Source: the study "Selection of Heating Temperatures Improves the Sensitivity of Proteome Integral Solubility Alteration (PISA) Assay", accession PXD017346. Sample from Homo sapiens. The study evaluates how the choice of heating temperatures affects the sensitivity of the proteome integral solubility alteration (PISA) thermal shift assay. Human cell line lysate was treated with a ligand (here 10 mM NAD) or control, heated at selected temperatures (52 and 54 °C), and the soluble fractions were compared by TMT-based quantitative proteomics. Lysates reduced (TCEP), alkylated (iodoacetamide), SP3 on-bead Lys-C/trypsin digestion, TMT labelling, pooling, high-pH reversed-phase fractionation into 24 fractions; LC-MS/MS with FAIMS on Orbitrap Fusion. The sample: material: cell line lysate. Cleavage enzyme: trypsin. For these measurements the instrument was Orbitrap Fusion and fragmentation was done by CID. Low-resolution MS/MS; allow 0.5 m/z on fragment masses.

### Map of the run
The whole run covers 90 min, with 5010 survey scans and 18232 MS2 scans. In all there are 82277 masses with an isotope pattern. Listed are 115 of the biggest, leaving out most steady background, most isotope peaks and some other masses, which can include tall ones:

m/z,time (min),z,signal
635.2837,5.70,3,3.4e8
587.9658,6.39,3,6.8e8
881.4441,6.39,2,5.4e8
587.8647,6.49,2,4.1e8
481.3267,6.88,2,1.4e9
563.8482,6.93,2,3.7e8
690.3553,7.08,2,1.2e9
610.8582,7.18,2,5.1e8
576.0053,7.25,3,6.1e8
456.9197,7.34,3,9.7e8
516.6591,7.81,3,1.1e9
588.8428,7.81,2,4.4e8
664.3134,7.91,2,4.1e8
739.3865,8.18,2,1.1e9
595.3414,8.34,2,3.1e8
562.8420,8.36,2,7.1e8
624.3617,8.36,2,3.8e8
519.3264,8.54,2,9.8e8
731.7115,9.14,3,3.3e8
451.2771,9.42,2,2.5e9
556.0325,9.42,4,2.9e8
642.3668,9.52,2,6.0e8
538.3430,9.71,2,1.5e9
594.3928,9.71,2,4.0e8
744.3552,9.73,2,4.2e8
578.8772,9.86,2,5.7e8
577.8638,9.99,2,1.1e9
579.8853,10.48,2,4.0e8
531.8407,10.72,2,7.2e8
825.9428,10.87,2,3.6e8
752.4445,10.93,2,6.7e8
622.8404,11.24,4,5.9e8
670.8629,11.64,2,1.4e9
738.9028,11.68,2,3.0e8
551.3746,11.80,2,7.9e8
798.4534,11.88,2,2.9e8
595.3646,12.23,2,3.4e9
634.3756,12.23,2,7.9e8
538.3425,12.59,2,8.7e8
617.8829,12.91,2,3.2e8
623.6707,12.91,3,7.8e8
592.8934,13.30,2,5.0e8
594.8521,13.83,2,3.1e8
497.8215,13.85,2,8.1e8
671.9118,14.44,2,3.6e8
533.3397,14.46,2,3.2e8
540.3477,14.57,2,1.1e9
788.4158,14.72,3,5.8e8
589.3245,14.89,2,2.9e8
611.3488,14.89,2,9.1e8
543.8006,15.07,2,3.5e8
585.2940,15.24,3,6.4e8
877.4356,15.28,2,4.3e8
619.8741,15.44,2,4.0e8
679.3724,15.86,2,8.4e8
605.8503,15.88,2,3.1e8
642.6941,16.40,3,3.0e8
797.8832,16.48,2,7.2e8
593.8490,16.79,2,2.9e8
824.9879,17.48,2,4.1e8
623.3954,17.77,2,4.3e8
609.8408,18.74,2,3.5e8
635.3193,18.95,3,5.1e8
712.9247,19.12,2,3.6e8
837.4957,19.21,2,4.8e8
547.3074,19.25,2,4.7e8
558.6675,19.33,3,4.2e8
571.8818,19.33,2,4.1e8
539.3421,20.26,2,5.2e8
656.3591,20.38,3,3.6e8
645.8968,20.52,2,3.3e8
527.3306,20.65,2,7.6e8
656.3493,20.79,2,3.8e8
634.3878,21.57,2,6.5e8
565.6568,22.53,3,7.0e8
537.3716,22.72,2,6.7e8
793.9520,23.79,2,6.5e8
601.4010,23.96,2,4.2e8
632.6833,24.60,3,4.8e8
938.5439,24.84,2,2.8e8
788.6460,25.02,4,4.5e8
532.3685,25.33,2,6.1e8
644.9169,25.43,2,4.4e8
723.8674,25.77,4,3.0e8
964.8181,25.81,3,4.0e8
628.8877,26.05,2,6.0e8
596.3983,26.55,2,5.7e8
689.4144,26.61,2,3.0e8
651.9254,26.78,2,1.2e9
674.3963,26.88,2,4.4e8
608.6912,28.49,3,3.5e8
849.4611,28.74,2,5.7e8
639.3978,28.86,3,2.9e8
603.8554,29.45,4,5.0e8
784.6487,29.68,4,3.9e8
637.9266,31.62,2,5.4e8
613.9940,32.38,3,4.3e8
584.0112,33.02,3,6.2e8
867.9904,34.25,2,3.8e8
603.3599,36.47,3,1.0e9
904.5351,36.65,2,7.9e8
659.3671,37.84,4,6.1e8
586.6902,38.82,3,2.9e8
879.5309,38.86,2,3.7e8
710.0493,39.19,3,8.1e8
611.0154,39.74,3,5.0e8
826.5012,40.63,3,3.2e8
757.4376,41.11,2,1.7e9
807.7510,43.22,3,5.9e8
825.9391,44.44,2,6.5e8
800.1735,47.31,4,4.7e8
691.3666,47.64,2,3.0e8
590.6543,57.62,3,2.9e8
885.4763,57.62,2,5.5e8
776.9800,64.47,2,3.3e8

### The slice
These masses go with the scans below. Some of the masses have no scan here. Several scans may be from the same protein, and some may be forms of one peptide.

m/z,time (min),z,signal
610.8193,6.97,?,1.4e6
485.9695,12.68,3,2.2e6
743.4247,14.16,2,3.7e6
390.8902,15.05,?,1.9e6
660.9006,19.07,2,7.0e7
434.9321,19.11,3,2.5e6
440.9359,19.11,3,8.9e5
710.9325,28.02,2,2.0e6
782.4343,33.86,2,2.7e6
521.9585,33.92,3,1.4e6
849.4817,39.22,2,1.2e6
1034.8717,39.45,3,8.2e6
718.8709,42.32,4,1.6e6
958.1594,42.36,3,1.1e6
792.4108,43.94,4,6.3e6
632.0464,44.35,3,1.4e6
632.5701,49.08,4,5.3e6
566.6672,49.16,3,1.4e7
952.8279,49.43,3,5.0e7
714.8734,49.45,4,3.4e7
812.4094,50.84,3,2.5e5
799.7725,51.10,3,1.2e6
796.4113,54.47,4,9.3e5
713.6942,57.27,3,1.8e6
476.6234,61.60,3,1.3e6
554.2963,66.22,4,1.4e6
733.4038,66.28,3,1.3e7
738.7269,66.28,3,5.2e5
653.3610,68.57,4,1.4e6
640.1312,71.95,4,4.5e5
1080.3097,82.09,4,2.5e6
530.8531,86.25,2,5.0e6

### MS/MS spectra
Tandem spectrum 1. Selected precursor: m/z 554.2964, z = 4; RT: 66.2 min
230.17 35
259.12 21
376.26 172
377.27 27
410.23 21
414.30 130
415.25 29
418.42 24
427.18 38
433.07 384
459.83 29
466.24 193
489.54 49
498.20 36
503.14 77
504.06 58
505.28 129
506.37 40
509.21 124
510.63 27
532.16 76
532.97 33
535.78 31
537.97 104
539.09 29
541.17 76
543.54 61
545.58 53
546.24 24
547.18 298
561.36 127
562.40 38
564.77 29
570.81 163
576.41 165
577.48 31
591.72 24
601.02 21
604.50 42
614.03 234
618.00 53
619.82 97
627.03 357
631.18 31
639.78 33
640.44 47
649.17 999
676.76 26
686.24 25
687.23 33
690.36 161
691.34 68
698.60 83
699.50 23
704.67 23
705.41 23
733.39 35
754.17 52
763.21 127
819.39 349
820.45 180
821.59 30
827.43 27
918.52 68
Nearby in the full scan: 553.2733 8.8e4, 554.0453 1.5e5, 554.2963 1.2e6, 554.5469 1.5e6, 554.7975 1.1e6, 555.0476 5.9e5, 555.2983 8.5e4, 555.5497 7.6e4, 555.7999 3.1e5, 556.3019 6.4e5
ID: [TMT6plex]-ALFEEVPELLTEAEK[TMT6plex] plus a calcium ion in place of two protons (+37.947 Da), site not determined (prob. 90%)
Peaks accounted for: 376.26 (y1), 377.27 (y1+i), 414.30 (b2), 415.25 (b2+i), 505.28 (y2), 506.37 (y2+i), 561.36 (b3), 562.40 (b3+i), 576.41 (y3), 577.48 (y3+i), 649.17 (y9^2), 690.36 (b4), 691.34 (b4+i), 698.60 (y10^2), 705.41 (y4), 763.21 (y11^2), 819.39 (b5), 820.45 (b5+i), 827.43 (y12^2), 918.52 (b6)

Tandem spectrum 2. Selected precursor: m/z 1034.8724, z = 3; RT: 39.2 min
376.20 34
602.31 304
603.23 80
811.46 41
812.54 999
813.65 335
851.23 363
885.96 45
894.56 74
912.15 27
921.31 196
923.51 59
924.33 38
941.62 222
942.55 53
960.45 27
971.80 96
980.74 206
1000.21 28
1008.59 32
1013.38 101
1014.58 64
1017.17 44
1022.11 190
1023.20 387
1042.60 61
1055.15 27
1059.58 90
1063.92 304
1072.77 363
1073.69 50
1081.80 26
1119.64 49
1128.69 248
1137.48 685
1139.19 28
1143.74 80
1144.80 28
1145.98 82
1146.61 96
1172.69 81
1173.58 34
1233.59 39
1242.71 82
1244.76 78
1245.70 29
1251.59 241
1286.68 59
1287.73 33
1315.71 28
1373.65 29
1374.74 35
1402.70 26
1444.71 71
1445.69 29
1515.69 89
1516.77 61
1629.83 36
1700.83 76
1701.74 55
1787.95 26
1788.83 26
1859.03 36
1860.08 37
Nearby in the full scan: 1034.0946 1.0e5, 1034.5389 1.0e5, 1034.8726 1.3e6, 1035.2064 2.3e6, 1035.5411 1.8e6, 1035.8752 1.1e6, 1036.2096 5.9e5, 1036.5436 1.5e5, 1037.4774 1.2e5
ID: [TMT6plex]-PAGGDFGEVLNSAANASATTTEPLPEK[TMT6plex] (prob. 99%)
Peaks accounted for: 376.20 (y1), 602.31 (y3), 603.23 (y3+i), 812.54 (y5), 813.65 (y5+i), 851.23 (b16^2), 894.56 (b17^2), 921.31 (b18-H2O^2), 923.51 (y6-H2O), 924.33 (y6-H2O+i), 941.62 (y6), 960.45 (b8), 971.80 (b19-H2O^2), 980.74 (b19^2), 1022.11 (b20-H2O^2), 1042.60 (y7), 1059.58 (b9), 1081.80 (b21^2), 1137.48 (b22-H2O^2), 1143.74 (y8), 1144.80 (y8+i), 1145.98 (b22^2), 1172.69 (b10), 1173.58 (b10+i), 1244.76 (y9), 1245.70 (y9+i), 1251.59 (b24^2), 1286.68 (b11), 1287.73 (b11+i), 1373.65 (b12), 1402.70 (y11), 1444.71 (b13), 1445.69 (b13+i), 1515.69 (b14), 1516.77 (b14+i), 1629.83 (b15), 1700.83 (b16), 1701.74 (b16+i), 1787.95 (b17), 1788.83 (b17+i), 1859.03 (b18), 1860.08 (b18+i)

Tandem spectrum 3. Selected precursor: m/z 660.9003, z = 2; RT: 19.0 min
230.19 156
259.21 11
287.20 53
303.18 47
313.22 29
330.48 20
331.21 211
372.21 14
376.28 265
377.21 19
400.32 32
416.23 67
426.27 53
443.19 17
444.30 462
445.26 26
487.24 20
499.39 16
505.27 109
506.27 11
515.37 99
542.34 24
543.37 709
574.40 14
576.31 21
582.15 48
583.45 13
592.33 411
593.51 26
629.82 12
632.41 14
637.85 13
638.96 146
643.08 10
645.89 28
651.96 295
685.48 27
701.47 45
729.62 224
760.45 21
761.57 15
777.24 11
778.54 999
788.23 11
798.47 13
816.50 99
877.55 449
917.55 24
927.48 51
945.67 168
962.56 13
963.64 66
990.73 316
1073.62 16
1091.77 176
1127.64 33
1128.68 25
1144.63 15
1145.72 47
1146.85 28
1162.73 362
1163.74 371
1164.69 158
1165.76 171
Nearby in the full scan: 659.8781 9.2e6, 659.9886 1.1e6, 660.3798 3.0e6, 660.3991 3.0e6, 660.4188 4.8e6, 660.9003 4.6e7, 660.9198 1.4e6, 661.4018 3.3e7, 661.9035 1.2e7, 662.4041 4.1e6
ID: [TMT6plex]-TLVWSEK[TMT6plex] (prob. 99%)
Peaks accounted for: 303.18 (a1), 331.21 (b1), 376.28 (y1), 377.21 (y1+i), 416.23 (a2), 426.27 (b2-H2O), 444.30 (b2), 445.26 (b2+i), 505.27 (y2), 506.27 (y2+i), 515.37 (a3), 543.37 (b3), 592.33 (y3), 593.51 (y3+i), 651.96 (parent-H2O^2), 701.47 (a4), 729.62 (b4), 760.45 (y4-H2O), 778.54 (y4), 816.50 (b5), 877.55 (y5), 917.55 (a6), 927.48 (b6-H2O), 945.67 (b6), 990.73 (y6)

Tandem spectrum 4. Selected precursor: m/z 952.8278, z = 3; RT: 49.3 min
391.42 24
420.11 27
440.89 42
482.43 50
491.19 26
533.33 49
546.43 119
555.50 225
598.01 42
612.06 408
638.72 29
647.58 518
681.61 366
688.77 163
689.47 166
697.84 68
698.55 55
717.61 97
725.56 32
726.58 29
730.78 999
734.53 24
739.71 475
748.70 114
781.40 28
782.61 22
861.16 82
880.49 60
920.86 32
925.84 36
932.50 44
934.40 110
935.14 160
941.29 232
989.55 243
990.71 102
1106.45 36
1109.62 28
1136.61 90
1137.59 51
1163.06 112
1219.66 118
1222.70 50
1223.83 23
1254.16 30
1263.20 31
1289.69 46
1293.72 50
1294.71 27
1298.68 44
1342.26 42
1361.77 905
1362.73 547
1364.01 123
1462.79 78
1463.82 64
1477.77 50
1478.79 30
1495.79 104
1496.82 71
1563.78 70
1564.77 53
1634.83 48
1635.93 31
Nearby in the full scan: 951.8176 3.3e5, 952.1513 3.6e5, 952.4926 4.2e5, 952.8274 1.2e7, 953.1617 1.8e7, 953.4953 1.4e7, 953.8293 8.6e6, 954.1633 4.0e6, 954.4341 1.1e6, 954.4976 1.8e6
ID: [TMT6plex]-GHNGWVTQIATTPQFPDMILSASR (prob. 99%)
Peaks accounted for: 391.42 (b5^2), 420.11 (y4), 440.89 (b6^2), 533.33 (y5), 546.43 (b8-H2O^2), 555.50 (b8^2), 612.06 (b9^2), 647.58 (b10^2), 681.61 (y12^2), 739.71 (b12-H2O^2), 748.70 (b12^2), 781.40 (b5), 861.16 (b14^2), 880.49 (b6), 934.40 (b15^2), 989.55 (y9), 990.71 (y9+i), 1109.62 (b8), 1136.61 (y10), 1137.59 (y10+i), 1163.06 (b19^2), 1222.70 (b9), 1223.83 (b9+i), 1293.72 (b10), 1294.71 (b10+i), 1361.77 (y12), 1362.73 (y12+i), 1462.79 (y13), 1463.82 (y13+i), 1477.77 (b12-H2O), 1495.79 (b12), 1496.82 (b12+i), 1563.78 (y14), 1564.77 (y14+i), 1634.83 (y15), 1635.93 (y15+i)

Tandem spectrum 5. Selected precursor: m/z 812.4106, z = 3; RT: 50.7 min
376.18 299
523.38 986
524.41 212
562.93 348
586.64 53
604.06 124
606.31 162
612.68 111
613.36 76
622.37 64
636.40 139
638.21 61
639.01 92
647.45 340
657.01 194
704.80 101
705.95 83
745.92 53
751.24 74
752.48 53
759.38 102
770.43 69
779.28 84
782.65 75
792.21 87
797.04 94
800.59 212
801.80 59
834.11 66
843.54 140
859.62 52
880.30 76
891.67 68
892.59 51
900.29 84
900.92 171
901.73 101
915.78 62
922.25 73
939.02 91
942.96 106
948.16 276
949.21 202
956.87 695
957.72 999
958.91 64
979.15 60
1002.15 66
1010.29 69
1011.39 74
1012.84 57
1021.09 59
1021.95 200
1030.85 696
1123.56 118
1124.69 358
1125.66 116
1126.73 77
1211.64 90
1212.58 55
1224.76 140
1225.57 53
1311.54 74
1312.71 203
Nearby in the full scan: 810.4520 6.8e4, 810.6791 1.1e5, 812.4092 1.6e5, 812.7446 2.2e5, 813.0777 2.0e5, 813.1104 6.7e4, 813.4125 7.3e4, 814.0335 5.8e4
ID: HEQVENC[Carbamidomethyl]LLTSPFEDIFK[TMT6plex] (prob. 99%)
Peaks accounted for: 376.18 (y1 or y4^2), 523.38 (y2), 524.41 (y2+i), 604.06 (b10-H2O^2), 606.31 (b5-NH3 or y8^2), 612.68 (b10^2), 636.40 (y3), 647.45 (b11-H2O^2), 657.01 (y9^2), 880.30 (b7-NH3), 900.29 (b15^2), 948.16 (b16-H2O^2), 956.87 (b16^2), 1021.09 (y15^2), 1021.95 (b17-NH3^2 or b17-H2O^2), 1030.85 (b17^2), 1123.56 (b9), 1124.69 (y7), 1125.66 (y7+i), 1211.64 (y8), 1212.58 (y8+i), 1311.54 (b11), 1312.71 (y9)

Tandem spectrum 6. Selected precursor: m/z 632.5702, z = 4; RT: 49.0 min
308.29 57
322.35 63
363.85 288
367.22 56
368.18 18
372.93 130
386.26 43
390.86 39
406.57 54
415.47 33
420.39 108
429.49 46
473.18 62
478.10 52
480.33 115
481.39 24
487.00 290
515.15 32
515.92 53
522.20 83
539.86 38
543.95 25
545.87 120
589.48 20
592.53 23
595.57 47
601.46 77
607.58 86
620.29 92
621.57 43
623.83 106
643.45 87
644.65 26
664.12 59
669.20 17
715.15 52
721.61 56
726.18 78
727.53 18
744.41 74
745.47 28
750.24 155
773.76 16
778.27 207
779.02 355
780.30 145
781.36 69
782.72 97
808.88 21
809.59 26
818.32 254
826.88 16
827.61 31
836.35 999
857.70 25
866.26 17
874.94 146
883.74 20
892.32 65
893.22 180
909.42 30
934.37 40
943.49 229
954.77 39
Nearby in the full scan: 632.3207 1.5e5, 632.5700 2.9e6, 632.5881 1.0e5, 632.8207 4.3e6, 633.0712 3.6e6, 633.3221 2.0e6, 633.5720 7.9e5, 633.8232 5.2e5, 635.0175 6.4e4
ID: none found

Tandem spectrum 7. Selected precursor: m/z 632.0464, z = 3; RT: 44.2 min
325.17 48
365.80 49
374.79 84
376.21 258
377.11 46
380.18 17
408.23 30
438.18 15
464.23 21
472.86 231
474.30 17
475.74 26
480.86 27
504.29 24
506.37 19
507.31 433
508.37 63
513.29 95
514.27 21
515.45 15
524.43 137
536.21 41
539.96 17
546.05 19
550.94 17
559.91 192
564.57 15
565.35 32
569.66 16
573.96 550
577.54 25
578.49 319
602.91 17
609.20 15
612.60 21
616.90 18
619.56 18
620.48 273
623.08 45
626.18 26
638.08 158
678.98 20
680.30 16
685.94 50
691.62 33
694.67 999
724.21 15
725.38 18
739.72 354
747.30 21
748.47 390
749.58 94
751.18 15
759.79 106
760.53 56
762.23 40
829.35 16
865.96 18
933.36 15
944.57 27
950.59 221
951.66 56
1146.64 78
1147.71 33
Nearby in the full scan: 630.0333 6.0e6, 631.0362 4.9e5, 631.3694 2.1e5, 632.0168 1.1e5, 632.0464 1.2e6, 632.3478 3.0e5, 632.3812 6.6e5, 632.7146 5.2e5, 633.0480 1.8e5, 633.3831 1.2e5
ID: [TMT6plex]-GLLPEPNPVQIMK[TMT6plex] (prob. 99%)
Peaks accounted for: 374.79 (y4^2), 376.21 (y1), 377.11 (y1+i), 472.86 (y6^2), 475.74 (b7^2), 507.31 (y2), 508.37 (y2+i), 513.29 (b3), 514.27 (b3+i), 524.43 (b8^2), 573.96 (b9^2), 578.49 (y8^2), 620.48 (y3), 626.18 (parent-H2O^3), 638.08 (b10^2), 691.62 (y10^2), 694.67 (b11^2), 748.47 (y4), 749.58 (y4+i), 759.79 (b12^2), 944.57 (y6), 950.59 (b7), 951.66 (b7+i), 1146.64 (b9), 1147.71 (b9+i)

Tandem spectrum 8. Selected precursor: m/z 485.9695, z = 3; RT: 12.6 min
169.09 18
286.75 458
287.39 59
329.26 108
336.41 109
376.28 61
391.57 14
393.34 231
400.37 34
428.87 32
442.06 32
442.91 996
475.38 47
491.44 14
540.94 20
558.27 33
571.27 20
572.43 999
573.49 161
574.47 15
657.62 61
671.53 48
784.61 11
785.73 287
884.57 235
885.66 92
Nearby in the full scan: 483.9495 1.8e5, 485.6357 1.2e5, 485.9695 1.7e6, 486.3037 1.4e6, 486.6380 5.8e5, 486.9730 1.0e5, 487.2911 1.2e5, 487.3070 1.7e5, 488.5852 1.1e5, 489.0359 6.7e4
ID: [TMT6plex]-EQAVQVPVK[TMT6plex] (prob. 99%)
Peaks accounted for: 286.75 (y3^2), 329.26 (b4^2), 336.41 (y4^2), 376.28 (y1), 393.34 (b5^2), 400.37 (y5^2), 442.91 (b6^2), 475.38 (y2), 558.27 (b3), 572.43 (y3), 573.49 (y3+i), 657.62 (b4), 671.53 (y4), 884.57 (b6), 885.66 (b6+i)

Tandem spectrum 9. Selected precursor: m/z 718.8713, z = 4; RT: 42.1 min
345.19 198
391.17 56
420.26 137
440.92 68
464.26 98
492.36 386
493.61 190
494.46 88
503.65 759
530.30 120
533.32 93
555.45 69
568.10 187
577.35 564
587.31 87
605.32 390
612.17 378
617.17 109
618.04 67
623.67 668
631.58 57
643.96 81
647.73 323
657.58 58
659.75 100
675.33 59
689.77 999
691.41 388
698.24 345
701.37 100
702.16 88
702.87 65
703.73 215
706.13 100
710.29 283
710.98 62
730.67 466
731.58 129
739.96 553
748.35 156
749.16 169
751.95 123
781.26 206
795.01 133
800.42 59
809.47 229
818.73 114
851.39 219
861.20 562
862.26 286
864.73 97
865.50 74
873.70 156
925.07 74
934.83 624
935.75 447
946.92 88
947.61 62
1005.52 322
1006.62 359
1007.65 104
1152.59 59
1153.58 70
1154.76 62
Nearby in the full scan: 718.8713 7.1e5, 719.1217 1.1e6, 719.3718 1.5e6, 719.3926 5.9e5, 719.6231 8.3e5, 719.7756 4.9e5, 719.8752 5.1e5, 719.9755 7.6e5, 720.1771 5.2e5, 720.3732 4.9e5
Compared with scan 4, the neutral mass is about 15.99 Da heavier. The peaks in common include that scan's b8^2, b9^2, b10^2, b12^2, b14^2, b15^2, y4 and y5. Shifted by that mass, divided by the ion's charge: scan 4's y9 to 1005.52, y10 to 1152.59, y12^2 to 689.77.
ID: [TMT6plex]-GHNGWVTQIATTPQFPDM[Oxidation]ILSASR (prob. 99%)
Peaks accounted for: 391.17 (b5^2), 420.26 (y4), 440.92 (b6^2), 533.32 (y5), 555.45 (b8^2), 612.17 (b9^2), 647.73 (b10^2), 689.77 (y12^2), 698.24 (b11^2), 739.96 (y13^2), 748.35 (b12^2), 781.26 (b5), 861.20 (b14^2), 934.83 (b15^2), 946.92 (y17^2), 1005.52 (y9), 1152.59 (y10)

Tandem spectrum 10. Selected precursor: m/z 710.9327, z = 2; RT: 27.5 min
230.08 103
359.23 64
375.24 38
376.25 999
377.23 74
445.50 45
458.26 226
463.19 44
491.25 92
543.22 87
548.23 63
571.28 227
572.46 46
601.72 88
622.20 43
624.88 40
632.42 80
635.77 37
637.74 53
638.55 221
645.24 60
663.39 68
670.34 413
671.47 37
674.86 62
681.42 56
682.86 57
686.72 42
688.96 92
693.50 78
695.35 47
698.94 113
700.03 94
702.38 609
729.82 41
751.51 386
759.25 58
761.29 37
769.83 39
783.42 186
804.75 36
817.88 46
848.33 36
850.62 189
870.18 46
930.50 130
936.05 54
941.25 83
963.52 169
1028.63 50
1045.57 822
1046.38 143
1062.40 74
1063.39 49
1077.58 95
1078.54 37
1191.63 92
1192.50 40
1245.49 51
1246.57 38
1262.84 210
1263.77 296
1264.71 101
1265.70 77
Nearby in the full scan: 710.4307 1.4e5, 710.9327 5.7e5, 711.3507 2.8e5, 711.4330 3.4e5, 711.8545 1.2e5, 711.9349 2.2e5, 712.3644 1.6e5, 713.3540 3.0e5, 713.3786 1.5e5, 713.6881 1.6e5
ID: [TMT6plex]-NNLVLFDK[TMT6plex] (prob. 99%)
Peaks accounted for: 359.23 (y1-NH3), 376.25 (y1), 377.23 (y1+i), 458.26 (b2), 491.25 (y2), 543.22 (a3), 571.28 (b3), 572.46 (b3+i), 670.34 (b4), 671.47 (b4+i), 751.51 (y4), 783.42 (b5), 850.62 (y5), 930.50 (b6), 963.52 (y6), 1028.63 (b7-NH3), 1045.57 (b7), 1046.38 (b7+i), 1077.58 (y7), 1078.54 (y7+i)

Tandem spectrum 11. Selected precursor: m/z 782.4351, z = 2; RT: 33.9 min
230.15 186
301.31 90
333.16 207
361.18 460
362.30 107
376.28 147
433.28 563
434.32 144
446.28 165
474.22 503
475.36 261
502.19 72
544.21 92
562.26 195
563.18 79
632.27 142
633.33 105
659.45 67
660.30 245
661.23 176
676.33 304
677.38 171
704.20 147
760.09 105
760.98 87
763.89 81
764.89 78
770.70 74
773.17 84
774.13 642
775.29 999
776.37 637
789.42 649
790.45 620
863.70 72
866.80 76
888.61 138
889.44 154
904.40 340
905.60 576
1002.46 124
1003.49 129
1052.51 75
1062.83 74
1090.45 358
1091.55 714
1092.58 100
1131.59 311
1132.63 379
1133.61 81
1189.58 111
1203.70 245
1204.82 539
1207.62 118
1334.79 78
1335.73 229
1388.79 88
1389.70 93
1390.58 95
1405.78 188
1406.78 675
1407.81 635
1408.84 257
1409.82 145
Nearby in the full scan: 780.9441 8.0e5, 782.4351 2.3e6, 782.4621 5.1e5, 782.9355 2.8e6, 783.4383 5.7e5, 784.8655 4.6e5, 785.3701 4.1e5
ID: [TMT6plex]-MLWDLNEGK[TMT6plex] (prob. 99%)
Peaks accounted for: 333.16 (a1), 361.18 (b1), 362.30 (b1+i), 376.28 (y1), 433.28 (y2), 434.32 (y2+i), 446.28 (a2), 474.22 (b2), 544.21 (y3-H2O), 562.26 (y3), 563.18 (y3+i), 632.27 (a3), 659.45 (y4-NH3), 660.30 (b3), 676.33 (y4), 677.38 (y4+i), 773.17 (parent-H2O^2), 775.29 (b4), 776.37 (b4+i), 789.42 (y5), 904.40 (y6), 1002.46 (b6), 1090.45 (y7), 1131.59 (b7), 1203.70 (y8)

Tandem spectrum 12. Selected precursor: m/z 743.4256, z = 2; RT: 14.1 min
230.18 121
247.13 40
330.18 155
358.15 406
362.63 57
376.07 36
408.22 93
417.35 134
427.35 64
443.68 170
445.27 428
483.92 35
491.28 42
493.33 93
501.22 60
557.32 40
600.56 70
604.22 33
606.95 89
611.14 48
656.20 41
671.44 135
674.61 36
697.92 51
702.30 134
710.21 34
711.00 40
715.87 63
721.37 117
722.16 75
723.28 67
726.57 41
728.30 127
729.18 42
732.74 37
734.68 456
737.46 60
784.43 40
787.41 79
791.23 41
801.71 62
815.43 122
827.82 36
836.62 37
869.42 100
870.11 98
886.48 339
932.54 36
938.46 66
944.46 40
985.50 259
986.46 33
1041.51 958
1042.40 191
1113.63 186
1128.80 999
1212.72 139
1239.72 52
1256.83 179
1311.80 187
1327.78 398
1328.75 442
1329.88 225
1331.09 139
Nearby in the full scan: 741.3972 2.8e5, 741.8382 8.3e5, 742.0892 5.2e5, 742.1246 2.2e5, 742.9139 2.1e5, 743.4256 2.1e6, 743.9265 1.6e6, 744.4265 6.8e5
ID: [TMT6plex]-QSPC[Carbamidomethyl]IAVQVVR (prob. 99%)
Peaks accounted for: 330.18 (a1), 358.15 (b1), 417.35 (a2), 427.35 (b2-H2O), 445.27 (b2), 501.22 (y4), 671.44 (y6), 702.30 (b4), 734.68 (parent-H2O^2), 784.43 (y7), 787.41 (a5), 815.43 (b5), 869.42 (b6-NH3), 886.48 (b6), 944.46 (y8), 985.50 (b7), 986.46 (b7+i), 1041.51 (y9), 1042.40 (y9+i), 1113.63 (b8), 1128.80 (y10), 1212.72 (b9), 1311.80 (b10)

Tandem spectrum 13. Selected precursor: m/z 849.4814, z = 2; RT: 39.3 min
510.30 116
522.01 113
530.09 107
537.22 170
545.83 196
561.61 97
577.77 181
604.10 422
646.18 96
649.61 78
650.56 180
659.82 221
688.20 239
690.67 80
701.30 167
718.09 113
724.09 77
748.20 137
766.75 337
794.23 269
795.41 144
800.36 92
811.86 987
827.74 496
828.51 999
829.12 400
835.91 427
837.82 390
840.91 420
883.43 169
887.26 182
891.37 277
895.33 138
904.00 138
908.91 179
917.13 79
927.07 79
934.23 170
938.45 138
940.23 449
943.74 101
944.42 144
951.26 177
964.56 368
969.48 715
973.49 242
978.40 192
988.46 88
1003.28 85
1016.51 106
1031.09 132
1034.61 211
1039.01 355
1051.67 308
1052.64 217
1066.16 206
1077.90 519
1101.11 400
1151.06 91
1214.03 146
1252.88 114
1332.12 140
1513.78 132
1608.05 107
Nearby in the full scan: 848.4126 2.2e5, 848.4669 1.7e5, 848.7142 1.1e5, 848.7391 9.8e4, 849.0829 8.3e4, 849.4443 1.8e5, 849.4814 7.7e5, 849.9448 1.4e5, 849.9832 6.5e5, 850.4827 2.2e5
ID: unassigned

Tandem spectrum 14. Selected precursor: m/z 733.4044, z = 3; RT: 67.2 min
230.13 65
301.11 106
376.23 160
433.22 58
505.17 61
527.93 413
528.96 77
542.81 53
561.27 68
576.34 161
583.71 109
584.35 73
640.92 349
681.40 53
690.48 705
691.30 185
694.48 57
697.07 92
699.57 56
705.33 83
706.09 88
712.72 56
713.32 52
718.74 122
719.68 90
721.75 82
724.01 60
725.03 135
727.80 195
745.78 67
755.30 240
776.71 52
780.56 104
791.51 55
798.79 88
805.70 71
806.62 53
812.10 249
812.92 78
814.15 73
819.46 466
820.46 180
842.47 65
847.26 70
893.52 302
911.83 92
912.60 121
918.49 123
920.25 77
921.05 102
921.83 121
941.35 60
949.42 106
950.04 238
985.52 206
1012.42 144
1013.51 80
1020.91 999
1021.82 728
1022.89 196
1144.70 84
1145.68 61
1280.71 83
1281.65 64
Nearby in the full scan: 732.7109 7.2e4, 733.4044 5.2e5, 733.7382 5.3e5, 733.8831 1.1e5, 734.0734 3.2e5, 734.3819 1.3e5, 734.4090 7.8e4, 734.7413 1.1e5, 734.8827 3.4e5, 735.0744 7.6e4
ID: none found

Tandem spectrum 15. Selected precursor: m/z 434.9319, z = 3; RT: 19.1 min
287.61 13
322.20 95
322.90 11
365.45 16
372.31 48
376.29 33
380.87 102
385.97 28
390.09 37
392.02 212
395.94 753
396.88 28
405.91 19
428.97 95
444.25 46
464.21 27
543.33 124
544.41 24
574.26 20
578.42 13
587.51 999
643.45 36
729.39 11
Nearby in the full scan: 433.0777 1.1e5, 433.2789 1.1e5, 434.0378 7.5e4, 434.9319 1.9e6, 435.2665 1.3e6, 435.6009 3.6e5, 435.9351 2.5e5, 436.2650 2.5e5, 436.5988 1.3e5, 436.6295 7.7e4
ID: [TMT6plex]-TLVWS[Dehydrated]EK[TMT6plex] (prob. 25%); [TMT6plex]-TLVWSE[Dehydrated]K[TMT6plex] (prob. 15%)
Peaks accounted for (best match): 376.29 (y1), 380.87 (y4^2), 428.97 (parent-H2O^3), 444.25 (b2), 464.21 (b6^2), 543.33 (b3), 544.41 (b3+i), 574.26 (y3), 729.39 (b4)

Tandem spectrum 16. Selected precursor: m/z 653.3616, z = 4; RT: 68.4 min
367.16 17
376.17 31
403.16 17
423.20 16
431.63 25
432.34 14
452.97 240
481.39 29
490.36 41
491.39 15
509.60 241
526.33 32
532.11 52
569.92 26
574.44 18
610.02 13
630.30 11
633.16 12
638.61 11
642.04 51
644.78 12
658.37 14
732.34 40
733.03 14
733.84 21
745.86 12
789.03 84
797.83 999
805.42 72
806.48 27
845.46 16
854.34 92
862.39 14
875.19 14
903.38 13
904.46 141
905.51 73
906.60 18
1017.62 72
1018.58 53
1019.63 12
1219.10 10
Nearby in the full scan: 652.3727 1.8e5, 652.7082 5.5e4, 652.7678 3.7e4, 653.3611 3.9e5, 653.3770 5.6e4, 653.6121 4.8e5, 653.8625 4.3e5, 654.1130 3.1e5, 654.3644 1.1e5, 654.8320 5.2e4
ID: [TMT6plex]-VISEFVIPSVYWVEDQNK[TMT6plex] (prob. 99%)
Peaks accounted for: 376.17 (y1), 431.63 (y5^2), 452.97 (b6^2), 481.39 (y6^2), 490.36 (y2), 491.39 (y2+i), 509.60 (b7^2), 642.04 (b10-H2O^2), 732.34 (b11^2), 797.83 (y11^2), 805.42 (b5), 806.48 (b5+i), 854.34 (y12^2), 904.46 (b6), 905.51 (b6+i), 1017.62 (b7), 1018.58 (b7+i)

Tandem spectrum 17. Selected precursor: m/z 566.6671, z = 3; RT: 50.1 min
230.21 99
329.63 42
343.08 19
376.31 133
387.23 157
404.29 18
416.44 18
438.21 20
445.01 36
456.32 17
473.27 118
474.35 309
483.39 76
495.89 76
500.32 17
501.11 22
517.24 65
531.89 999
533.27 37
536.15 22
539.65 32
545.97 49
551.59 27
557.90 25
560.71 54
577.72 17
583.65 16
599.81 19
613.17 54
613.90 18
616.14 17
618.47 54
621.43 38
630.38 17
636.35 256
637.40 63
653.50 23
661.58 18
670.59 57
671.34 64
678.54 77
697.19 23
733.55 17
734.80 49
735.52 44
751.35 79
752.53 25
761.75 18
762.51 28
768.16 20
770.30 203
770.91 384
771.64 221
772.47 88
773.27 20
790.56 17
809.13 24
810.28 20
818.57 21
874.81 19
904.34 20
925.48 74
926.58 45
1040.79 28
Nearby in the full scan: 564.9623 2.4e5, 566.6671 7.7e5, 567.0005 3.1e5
ID: unidentified

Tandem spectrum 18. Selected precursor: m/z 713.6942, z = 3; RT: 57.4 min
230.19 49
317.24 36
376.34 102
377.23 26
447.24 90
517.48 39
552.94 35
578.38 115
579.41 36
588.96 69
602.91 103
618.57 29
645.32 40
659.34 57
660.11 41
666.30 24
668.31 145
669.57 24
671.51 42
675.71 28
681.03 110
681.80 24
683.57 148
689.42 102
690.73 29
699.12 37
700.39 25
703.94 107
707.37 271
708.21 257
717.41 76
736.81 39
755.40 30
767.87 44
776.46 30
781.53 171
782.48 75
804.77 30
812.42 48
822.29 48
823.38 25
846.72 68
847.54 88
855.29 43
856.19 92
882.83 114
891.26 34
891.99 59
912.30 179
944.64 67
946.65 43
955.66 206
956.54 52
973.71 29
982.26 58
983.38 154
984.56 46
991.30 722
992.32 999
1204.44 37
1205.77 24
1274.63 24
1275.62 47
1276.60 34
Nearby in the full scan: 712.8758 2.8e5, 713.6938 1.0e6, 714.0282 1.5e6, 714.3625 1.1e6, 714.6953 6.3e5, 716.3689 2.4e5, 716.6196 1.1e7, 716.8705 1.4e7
ID: unassigned

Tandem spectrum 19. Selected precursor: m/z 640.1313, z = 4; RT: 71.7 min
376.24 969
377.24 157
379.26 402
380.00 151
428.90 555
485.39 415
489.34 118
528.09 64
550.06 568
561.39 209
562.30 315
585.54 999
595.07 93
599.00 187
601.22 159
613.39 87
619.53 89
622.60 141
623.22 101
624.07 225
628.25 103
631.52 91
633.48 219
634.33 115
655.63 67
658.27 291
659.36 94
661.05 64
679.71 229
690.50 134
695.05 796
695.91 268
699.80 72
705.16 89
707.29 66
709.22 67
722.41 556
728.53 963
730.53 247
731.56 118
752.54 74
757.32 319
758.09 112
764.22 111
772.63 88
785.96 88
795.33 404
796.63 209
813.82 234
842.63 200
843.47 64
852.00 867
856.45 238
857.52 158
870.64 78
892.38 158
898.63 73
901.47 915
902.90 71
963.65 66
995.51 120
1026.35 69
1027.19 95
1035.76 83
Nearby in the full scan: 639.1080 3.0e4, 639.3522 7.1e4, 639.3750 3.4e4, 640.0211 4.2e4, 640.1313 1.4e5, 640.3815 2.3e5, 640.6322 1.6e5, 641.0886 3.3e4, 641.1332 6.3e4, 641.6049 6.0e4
ID: [TMT6plex]-VTNNVVLEAPFLVGIEGSLK[TMT6plex] (prob. 90%)
Peaks accounted for: 376.24 (y1), 377.24 (y1+i), 489.34 (y2), 633.48 (y4), 634.33 (y4+i), 658.27 (b4), 659.36 (b4+i), 695.05 (y11^2), 707.29 (b11^2), 730.53 (y12^2), 757.32 (b5), 764.22 (b12^2), 795.33 (y13^2), 813.82 (b13^2), 852.00 (y14^2), 856.45 (b6), 857.52 (b6+i), 898.63 (b15^2), 901.47 (y15^2)

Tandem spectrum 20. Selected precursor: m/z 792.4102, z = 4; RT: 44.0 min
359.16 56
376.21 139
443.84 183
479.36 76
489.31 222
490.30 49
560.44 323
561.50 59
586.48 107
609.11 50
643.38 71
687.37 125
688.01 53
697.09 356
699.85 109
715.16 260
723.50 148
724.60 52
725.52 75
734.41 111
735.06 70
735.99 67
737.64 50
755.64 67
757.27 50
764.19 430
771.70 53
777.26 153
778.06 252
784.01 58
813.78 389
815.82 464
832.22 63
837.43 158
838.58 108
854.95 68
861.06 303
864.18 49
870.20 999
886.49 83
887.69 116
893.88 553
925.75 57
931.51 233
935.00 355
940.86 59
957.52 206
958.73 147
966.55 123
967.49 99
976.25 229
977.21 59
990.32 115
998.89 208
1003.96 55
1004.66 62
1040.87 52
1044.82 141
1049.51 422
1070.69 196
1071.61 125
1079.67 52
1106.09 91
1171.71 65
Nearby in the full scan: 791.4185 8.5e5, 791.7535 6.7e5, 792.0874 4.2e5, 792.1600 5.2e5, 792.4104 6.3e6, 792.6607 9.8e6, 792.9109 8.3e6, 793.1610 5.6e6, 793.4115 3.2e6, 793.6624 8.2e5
ID: no peptide assigned

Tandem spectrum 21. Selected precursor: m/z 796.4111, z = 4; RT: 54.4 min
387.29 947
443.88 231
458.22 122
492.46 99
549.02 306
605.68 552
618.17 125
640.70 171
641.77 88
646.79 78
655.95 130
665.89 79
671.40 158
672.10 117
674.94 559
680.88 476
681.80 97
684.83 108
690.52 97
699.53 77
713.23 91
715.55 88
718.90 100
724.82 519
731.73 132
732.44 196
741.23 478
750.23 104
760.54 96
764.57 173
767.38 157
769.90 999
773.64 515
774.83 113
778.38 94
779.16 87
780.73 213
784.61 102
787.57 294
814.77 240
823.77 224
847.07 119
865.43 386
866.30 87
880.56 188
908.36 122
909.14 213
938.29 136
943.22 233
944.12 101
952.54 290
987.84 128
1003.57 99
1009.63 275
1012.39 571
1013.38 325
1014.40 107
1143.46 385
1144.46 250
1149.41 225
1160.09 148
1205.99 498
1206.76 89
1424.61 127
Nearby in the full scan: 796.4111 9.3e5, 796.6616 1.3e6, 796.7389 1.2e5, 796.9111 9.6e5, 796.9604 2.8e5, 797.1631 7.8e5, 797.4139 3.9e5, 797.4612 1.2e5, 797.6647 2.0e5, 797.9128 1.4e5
ID: [TMT6plex]-K[TMT6plex]ADLPLLTSTFLGSHMFSC[Carbamidomethyl]C[Carbamidomethyl]PEGR (prob. 99%)
Peaks accounted for: 387.29 (b3^2), 443.88 (b4^2), 458.22 (y4), 492.46 (b5^2), 549.02 (b6^2), 605.68 (b7^2), 618.17 (y5), 655.95 (b8^2), 680.88 (b15^3), 699.53 (b9^2), 713.23 (y12^2), 724.82 (b16^3), 750.23 (b10^2), 773.64 (b3 or b17^3), 778.38 (y6), 823.77 (b11^2), 865.43 (y7), 866.30 (y7+i), 943.22 (b14-H2O^2), 952.54 (b14^2), 987.84 (y17^2), 1012.39 (y8), 1013.38 (y8+i), 1143.46 (y9), 1144.46 (y9+i), 1149.41 (y20^2), 1160.09 (b17^2), 1205.99 (y21^2), 1424.61 (y12)

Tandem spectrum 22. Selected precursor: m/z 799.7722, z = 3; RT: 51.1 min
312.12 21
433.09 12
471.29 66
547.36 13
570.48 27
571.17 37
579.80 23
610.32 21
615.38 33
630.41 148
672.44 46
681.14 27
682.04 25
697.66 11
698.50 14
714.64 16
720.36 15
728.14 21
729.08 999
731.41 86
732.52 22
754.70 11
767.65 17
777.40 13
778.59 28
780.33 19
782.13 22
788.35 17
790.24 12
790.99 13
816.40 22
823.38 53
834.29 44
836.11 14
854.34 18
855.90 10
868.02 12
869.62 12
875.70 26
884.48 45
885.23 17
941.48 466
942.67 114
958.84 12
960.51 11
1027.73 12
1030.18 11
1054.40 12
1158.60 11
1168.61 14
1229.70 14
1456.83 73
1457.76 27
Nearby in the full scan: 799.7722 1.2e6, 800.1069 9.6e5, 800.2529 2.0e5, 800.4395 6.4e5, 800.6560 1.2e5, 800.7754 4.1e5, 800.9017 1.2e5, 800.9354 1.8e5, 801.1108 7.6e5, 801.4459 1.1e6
ID: [TMT6plex]-EVIGGLC[Carbamidomethyl]SLANIPLTPETQR (prob. 90%)
Peaks accounted for: 471.29 (y8^2), 579.80 (b9^2), 610.32 (b4-H2O), 615.38 (b10^2), 630.41 (y5), 672.44 (b11^2), 729.08 (b12^2), 731.41 (y6), 732.52 (y6+i), 834.29 (b14^2), 875.70 (b15-H2O^2), 884.48 (b15^2), 941.48 (y8), 942.67 (y8+i), 1168.61 (y10), 1229.70 (b10), 1456.83 (b12), 1457.76 (b12+i)

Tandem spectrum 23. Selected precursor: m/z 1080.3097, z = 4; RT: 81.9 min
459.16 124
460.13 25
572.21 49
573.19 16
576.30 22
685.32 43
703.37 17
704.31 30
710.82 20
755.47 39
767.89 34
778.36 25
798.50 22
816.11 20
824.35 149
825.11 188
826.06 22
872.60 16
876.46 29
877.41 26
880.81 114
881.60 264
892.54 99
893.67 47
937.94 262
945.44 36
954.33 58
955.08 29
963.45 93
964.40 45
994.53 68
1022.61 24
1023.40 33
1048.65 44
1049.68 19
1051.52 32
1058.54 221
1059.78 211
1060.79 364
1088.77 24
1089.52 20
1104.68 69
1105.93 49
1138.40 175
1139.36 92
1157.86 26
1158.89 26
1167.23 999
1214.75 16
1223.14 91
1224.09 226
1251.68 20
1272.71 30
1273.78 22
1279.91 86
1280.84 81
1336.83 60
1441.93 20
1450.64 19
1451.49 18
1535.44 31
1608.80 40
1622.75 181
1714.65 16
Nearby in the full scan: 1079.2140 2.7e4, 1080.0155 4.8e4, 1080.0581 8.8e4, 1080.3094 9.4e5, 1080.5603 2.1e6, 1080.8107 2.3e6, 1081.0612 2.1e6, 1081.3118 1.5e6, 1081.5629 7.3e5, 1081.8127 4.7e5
ID: [TMT6plex]-QAFQGDSIPVFDLLILGVGPDGHTC[Carbamidomethyl]SLFPDHPLLQER (prob. 99%)
Peaks accounted for: 576.30 (b3), 704.31 (b4), 755.47 (y6), 778.36 (y21^3), 876.46 (b6), 892.54 (y7), 893.67 (y7+i), 937.94 (b15^2), 945.44 (b7-H2O), 963.45 (b7), 964.40 (b7+i), 1058.54 (b8-H2O), 1088.77 (y19^2), 1104.68 (y9), 1138.40 (y20^2), 1223.14 (y22^2), 1251.68 (y10), 1272.71 (b10), 1273.78 (b10+i), 1279.91 (y23^2)

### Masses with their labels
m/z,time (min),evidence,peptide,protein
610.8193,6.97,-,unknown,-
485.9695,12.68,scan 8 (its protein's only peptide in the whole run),[TMT6plex]-EQAVQVPVK[TMT6plex],PRRC2B (rests on one peptide)
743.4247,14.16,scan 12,[TMT6plex]-QSPC[Carbamidomethyl]IAVQVVR,POLA2
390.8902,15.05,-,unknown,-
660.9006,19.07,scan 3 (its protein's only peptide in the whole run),[TMT6plex]-TLVWSEK[TMT6plex],LTA4H (rests on one peptide)
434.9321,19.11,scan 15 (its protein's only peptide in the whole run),[TMT6plex]-TLVWS[Dehydrated]EK[TMT6plex] (only a guess),"LTA4H, if the peptide is right (rests on one peptide)"
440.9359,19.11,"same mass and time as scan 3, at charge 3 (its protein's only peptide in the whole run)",[TMT6plex]-TLVWSEK[TMT6plex],LTA4H (rests on one peptide)
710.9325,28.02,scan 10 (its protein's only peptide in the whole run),[TMT6plex]-NNLVLFDK[TMT6plex],RPS25 (rests on one peptide)
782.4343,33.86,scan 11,[TMT6plex]-MLWDLNEGK[TMT6plex],RACK1
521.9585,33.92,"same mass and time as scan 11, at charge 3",[TMT6plex]-MLWDLNEGK[TMT6plex],RACK1
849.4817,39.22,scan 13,unknown,-
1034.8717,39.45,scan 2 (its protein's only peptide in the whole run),[TMT6plex]-PAGGDFGEVLNSAANASATTTEPLPEK[TMT6plex],TPD52 (rests on one peptide)
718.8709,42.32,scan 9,[TMT6plex]-GHNGWVTQIATTPQFPDM[Oxidation]ILSASR,RACK1
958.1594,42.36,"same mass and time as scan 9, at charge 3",[TMT6plex]-GHNGWVTQIATTPQFPDM[Oxidation]ILSASR,RACK1
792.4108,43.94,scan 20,unknown,-
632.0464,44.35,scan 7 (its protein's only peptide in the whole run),[TMT6plex]-GLLPEPNPVQIMK[TMT6plex],RAVER2 (rests on one peptide)
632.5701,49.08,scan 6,unknown,-
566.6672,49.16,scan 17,unknown,-
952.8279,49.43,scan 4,[TMT6plex]-GHNGWVTQIATTPQFPDMILSASR,RACK1
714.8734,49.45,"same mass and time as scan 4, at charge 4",[TMT6plex]-GHNGWVTQIATTPQFPDMILSASR,RACK1
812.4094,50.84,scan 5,HEQVENC[Carbamidomethyl]LLTSPFEDIFK[TMT6plex],POLA2
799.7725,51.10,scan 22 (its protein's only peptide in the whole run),[TMT6plex]-EVIGGLC[Carbamidomethyl]SLANIPLTPETQR,TFAP4 (rests on one peptide)
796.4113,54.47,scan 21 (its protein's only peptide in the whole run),[TMT6plex]-K[TMT6plex]ADLPLLTSTFLGSHMFSC[Carbamidomethyl]C[Carbamidomethyl]PEGR,EIF2D (rests on one peptide)
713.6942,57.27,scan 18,unknown,-
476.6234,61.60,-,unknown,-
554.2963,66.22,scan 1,[TMT6plex]-ALFEEVPELLTEAEK[TMT6plex] + a calcium ion in place of two protons (+37.947 Da) (site open),ATIC
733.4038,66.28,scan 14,unknown,-
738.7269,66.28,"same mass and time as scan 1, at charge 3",[TMT6plex]-ALFEEVPELLTEAEK[TMT6plex] + a calcium ion in place of two protons (+37.947 Da) (site open),ATIC
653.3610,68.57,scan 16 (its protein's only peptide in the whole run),[TMT6plex]-VISEFVIPSVYWVEDQNK[TMT6plex],MKRN2 (rests on one peptide)
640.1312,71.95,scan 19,[TMT6plex]-VTNNVVLEAPFLVGIEGSLK[TMT6plex],OIP5
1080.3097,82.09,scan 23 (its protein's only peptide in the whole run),[TMT6plex]-QAFQGDSIPVFDLLILGVGPDGHTC[Carbamidomethyl]SLFPDHPLLQER,PGLS (rests on one peptide)
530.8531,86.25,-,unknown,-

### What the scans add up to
- Scans 4, 9 and 11: 2 peptides of Small ribosomal subunit protein RACK1 (RACK1, P63244). These scans cover residues 13-36 and 217-225 of its 317 residues.
- Scans 5 and 12: 2 peptides of DNA polymerase alpha subunit B (POLA2, Q14181). These scans cover residues 386-403 and 587-597 of its 598 residues.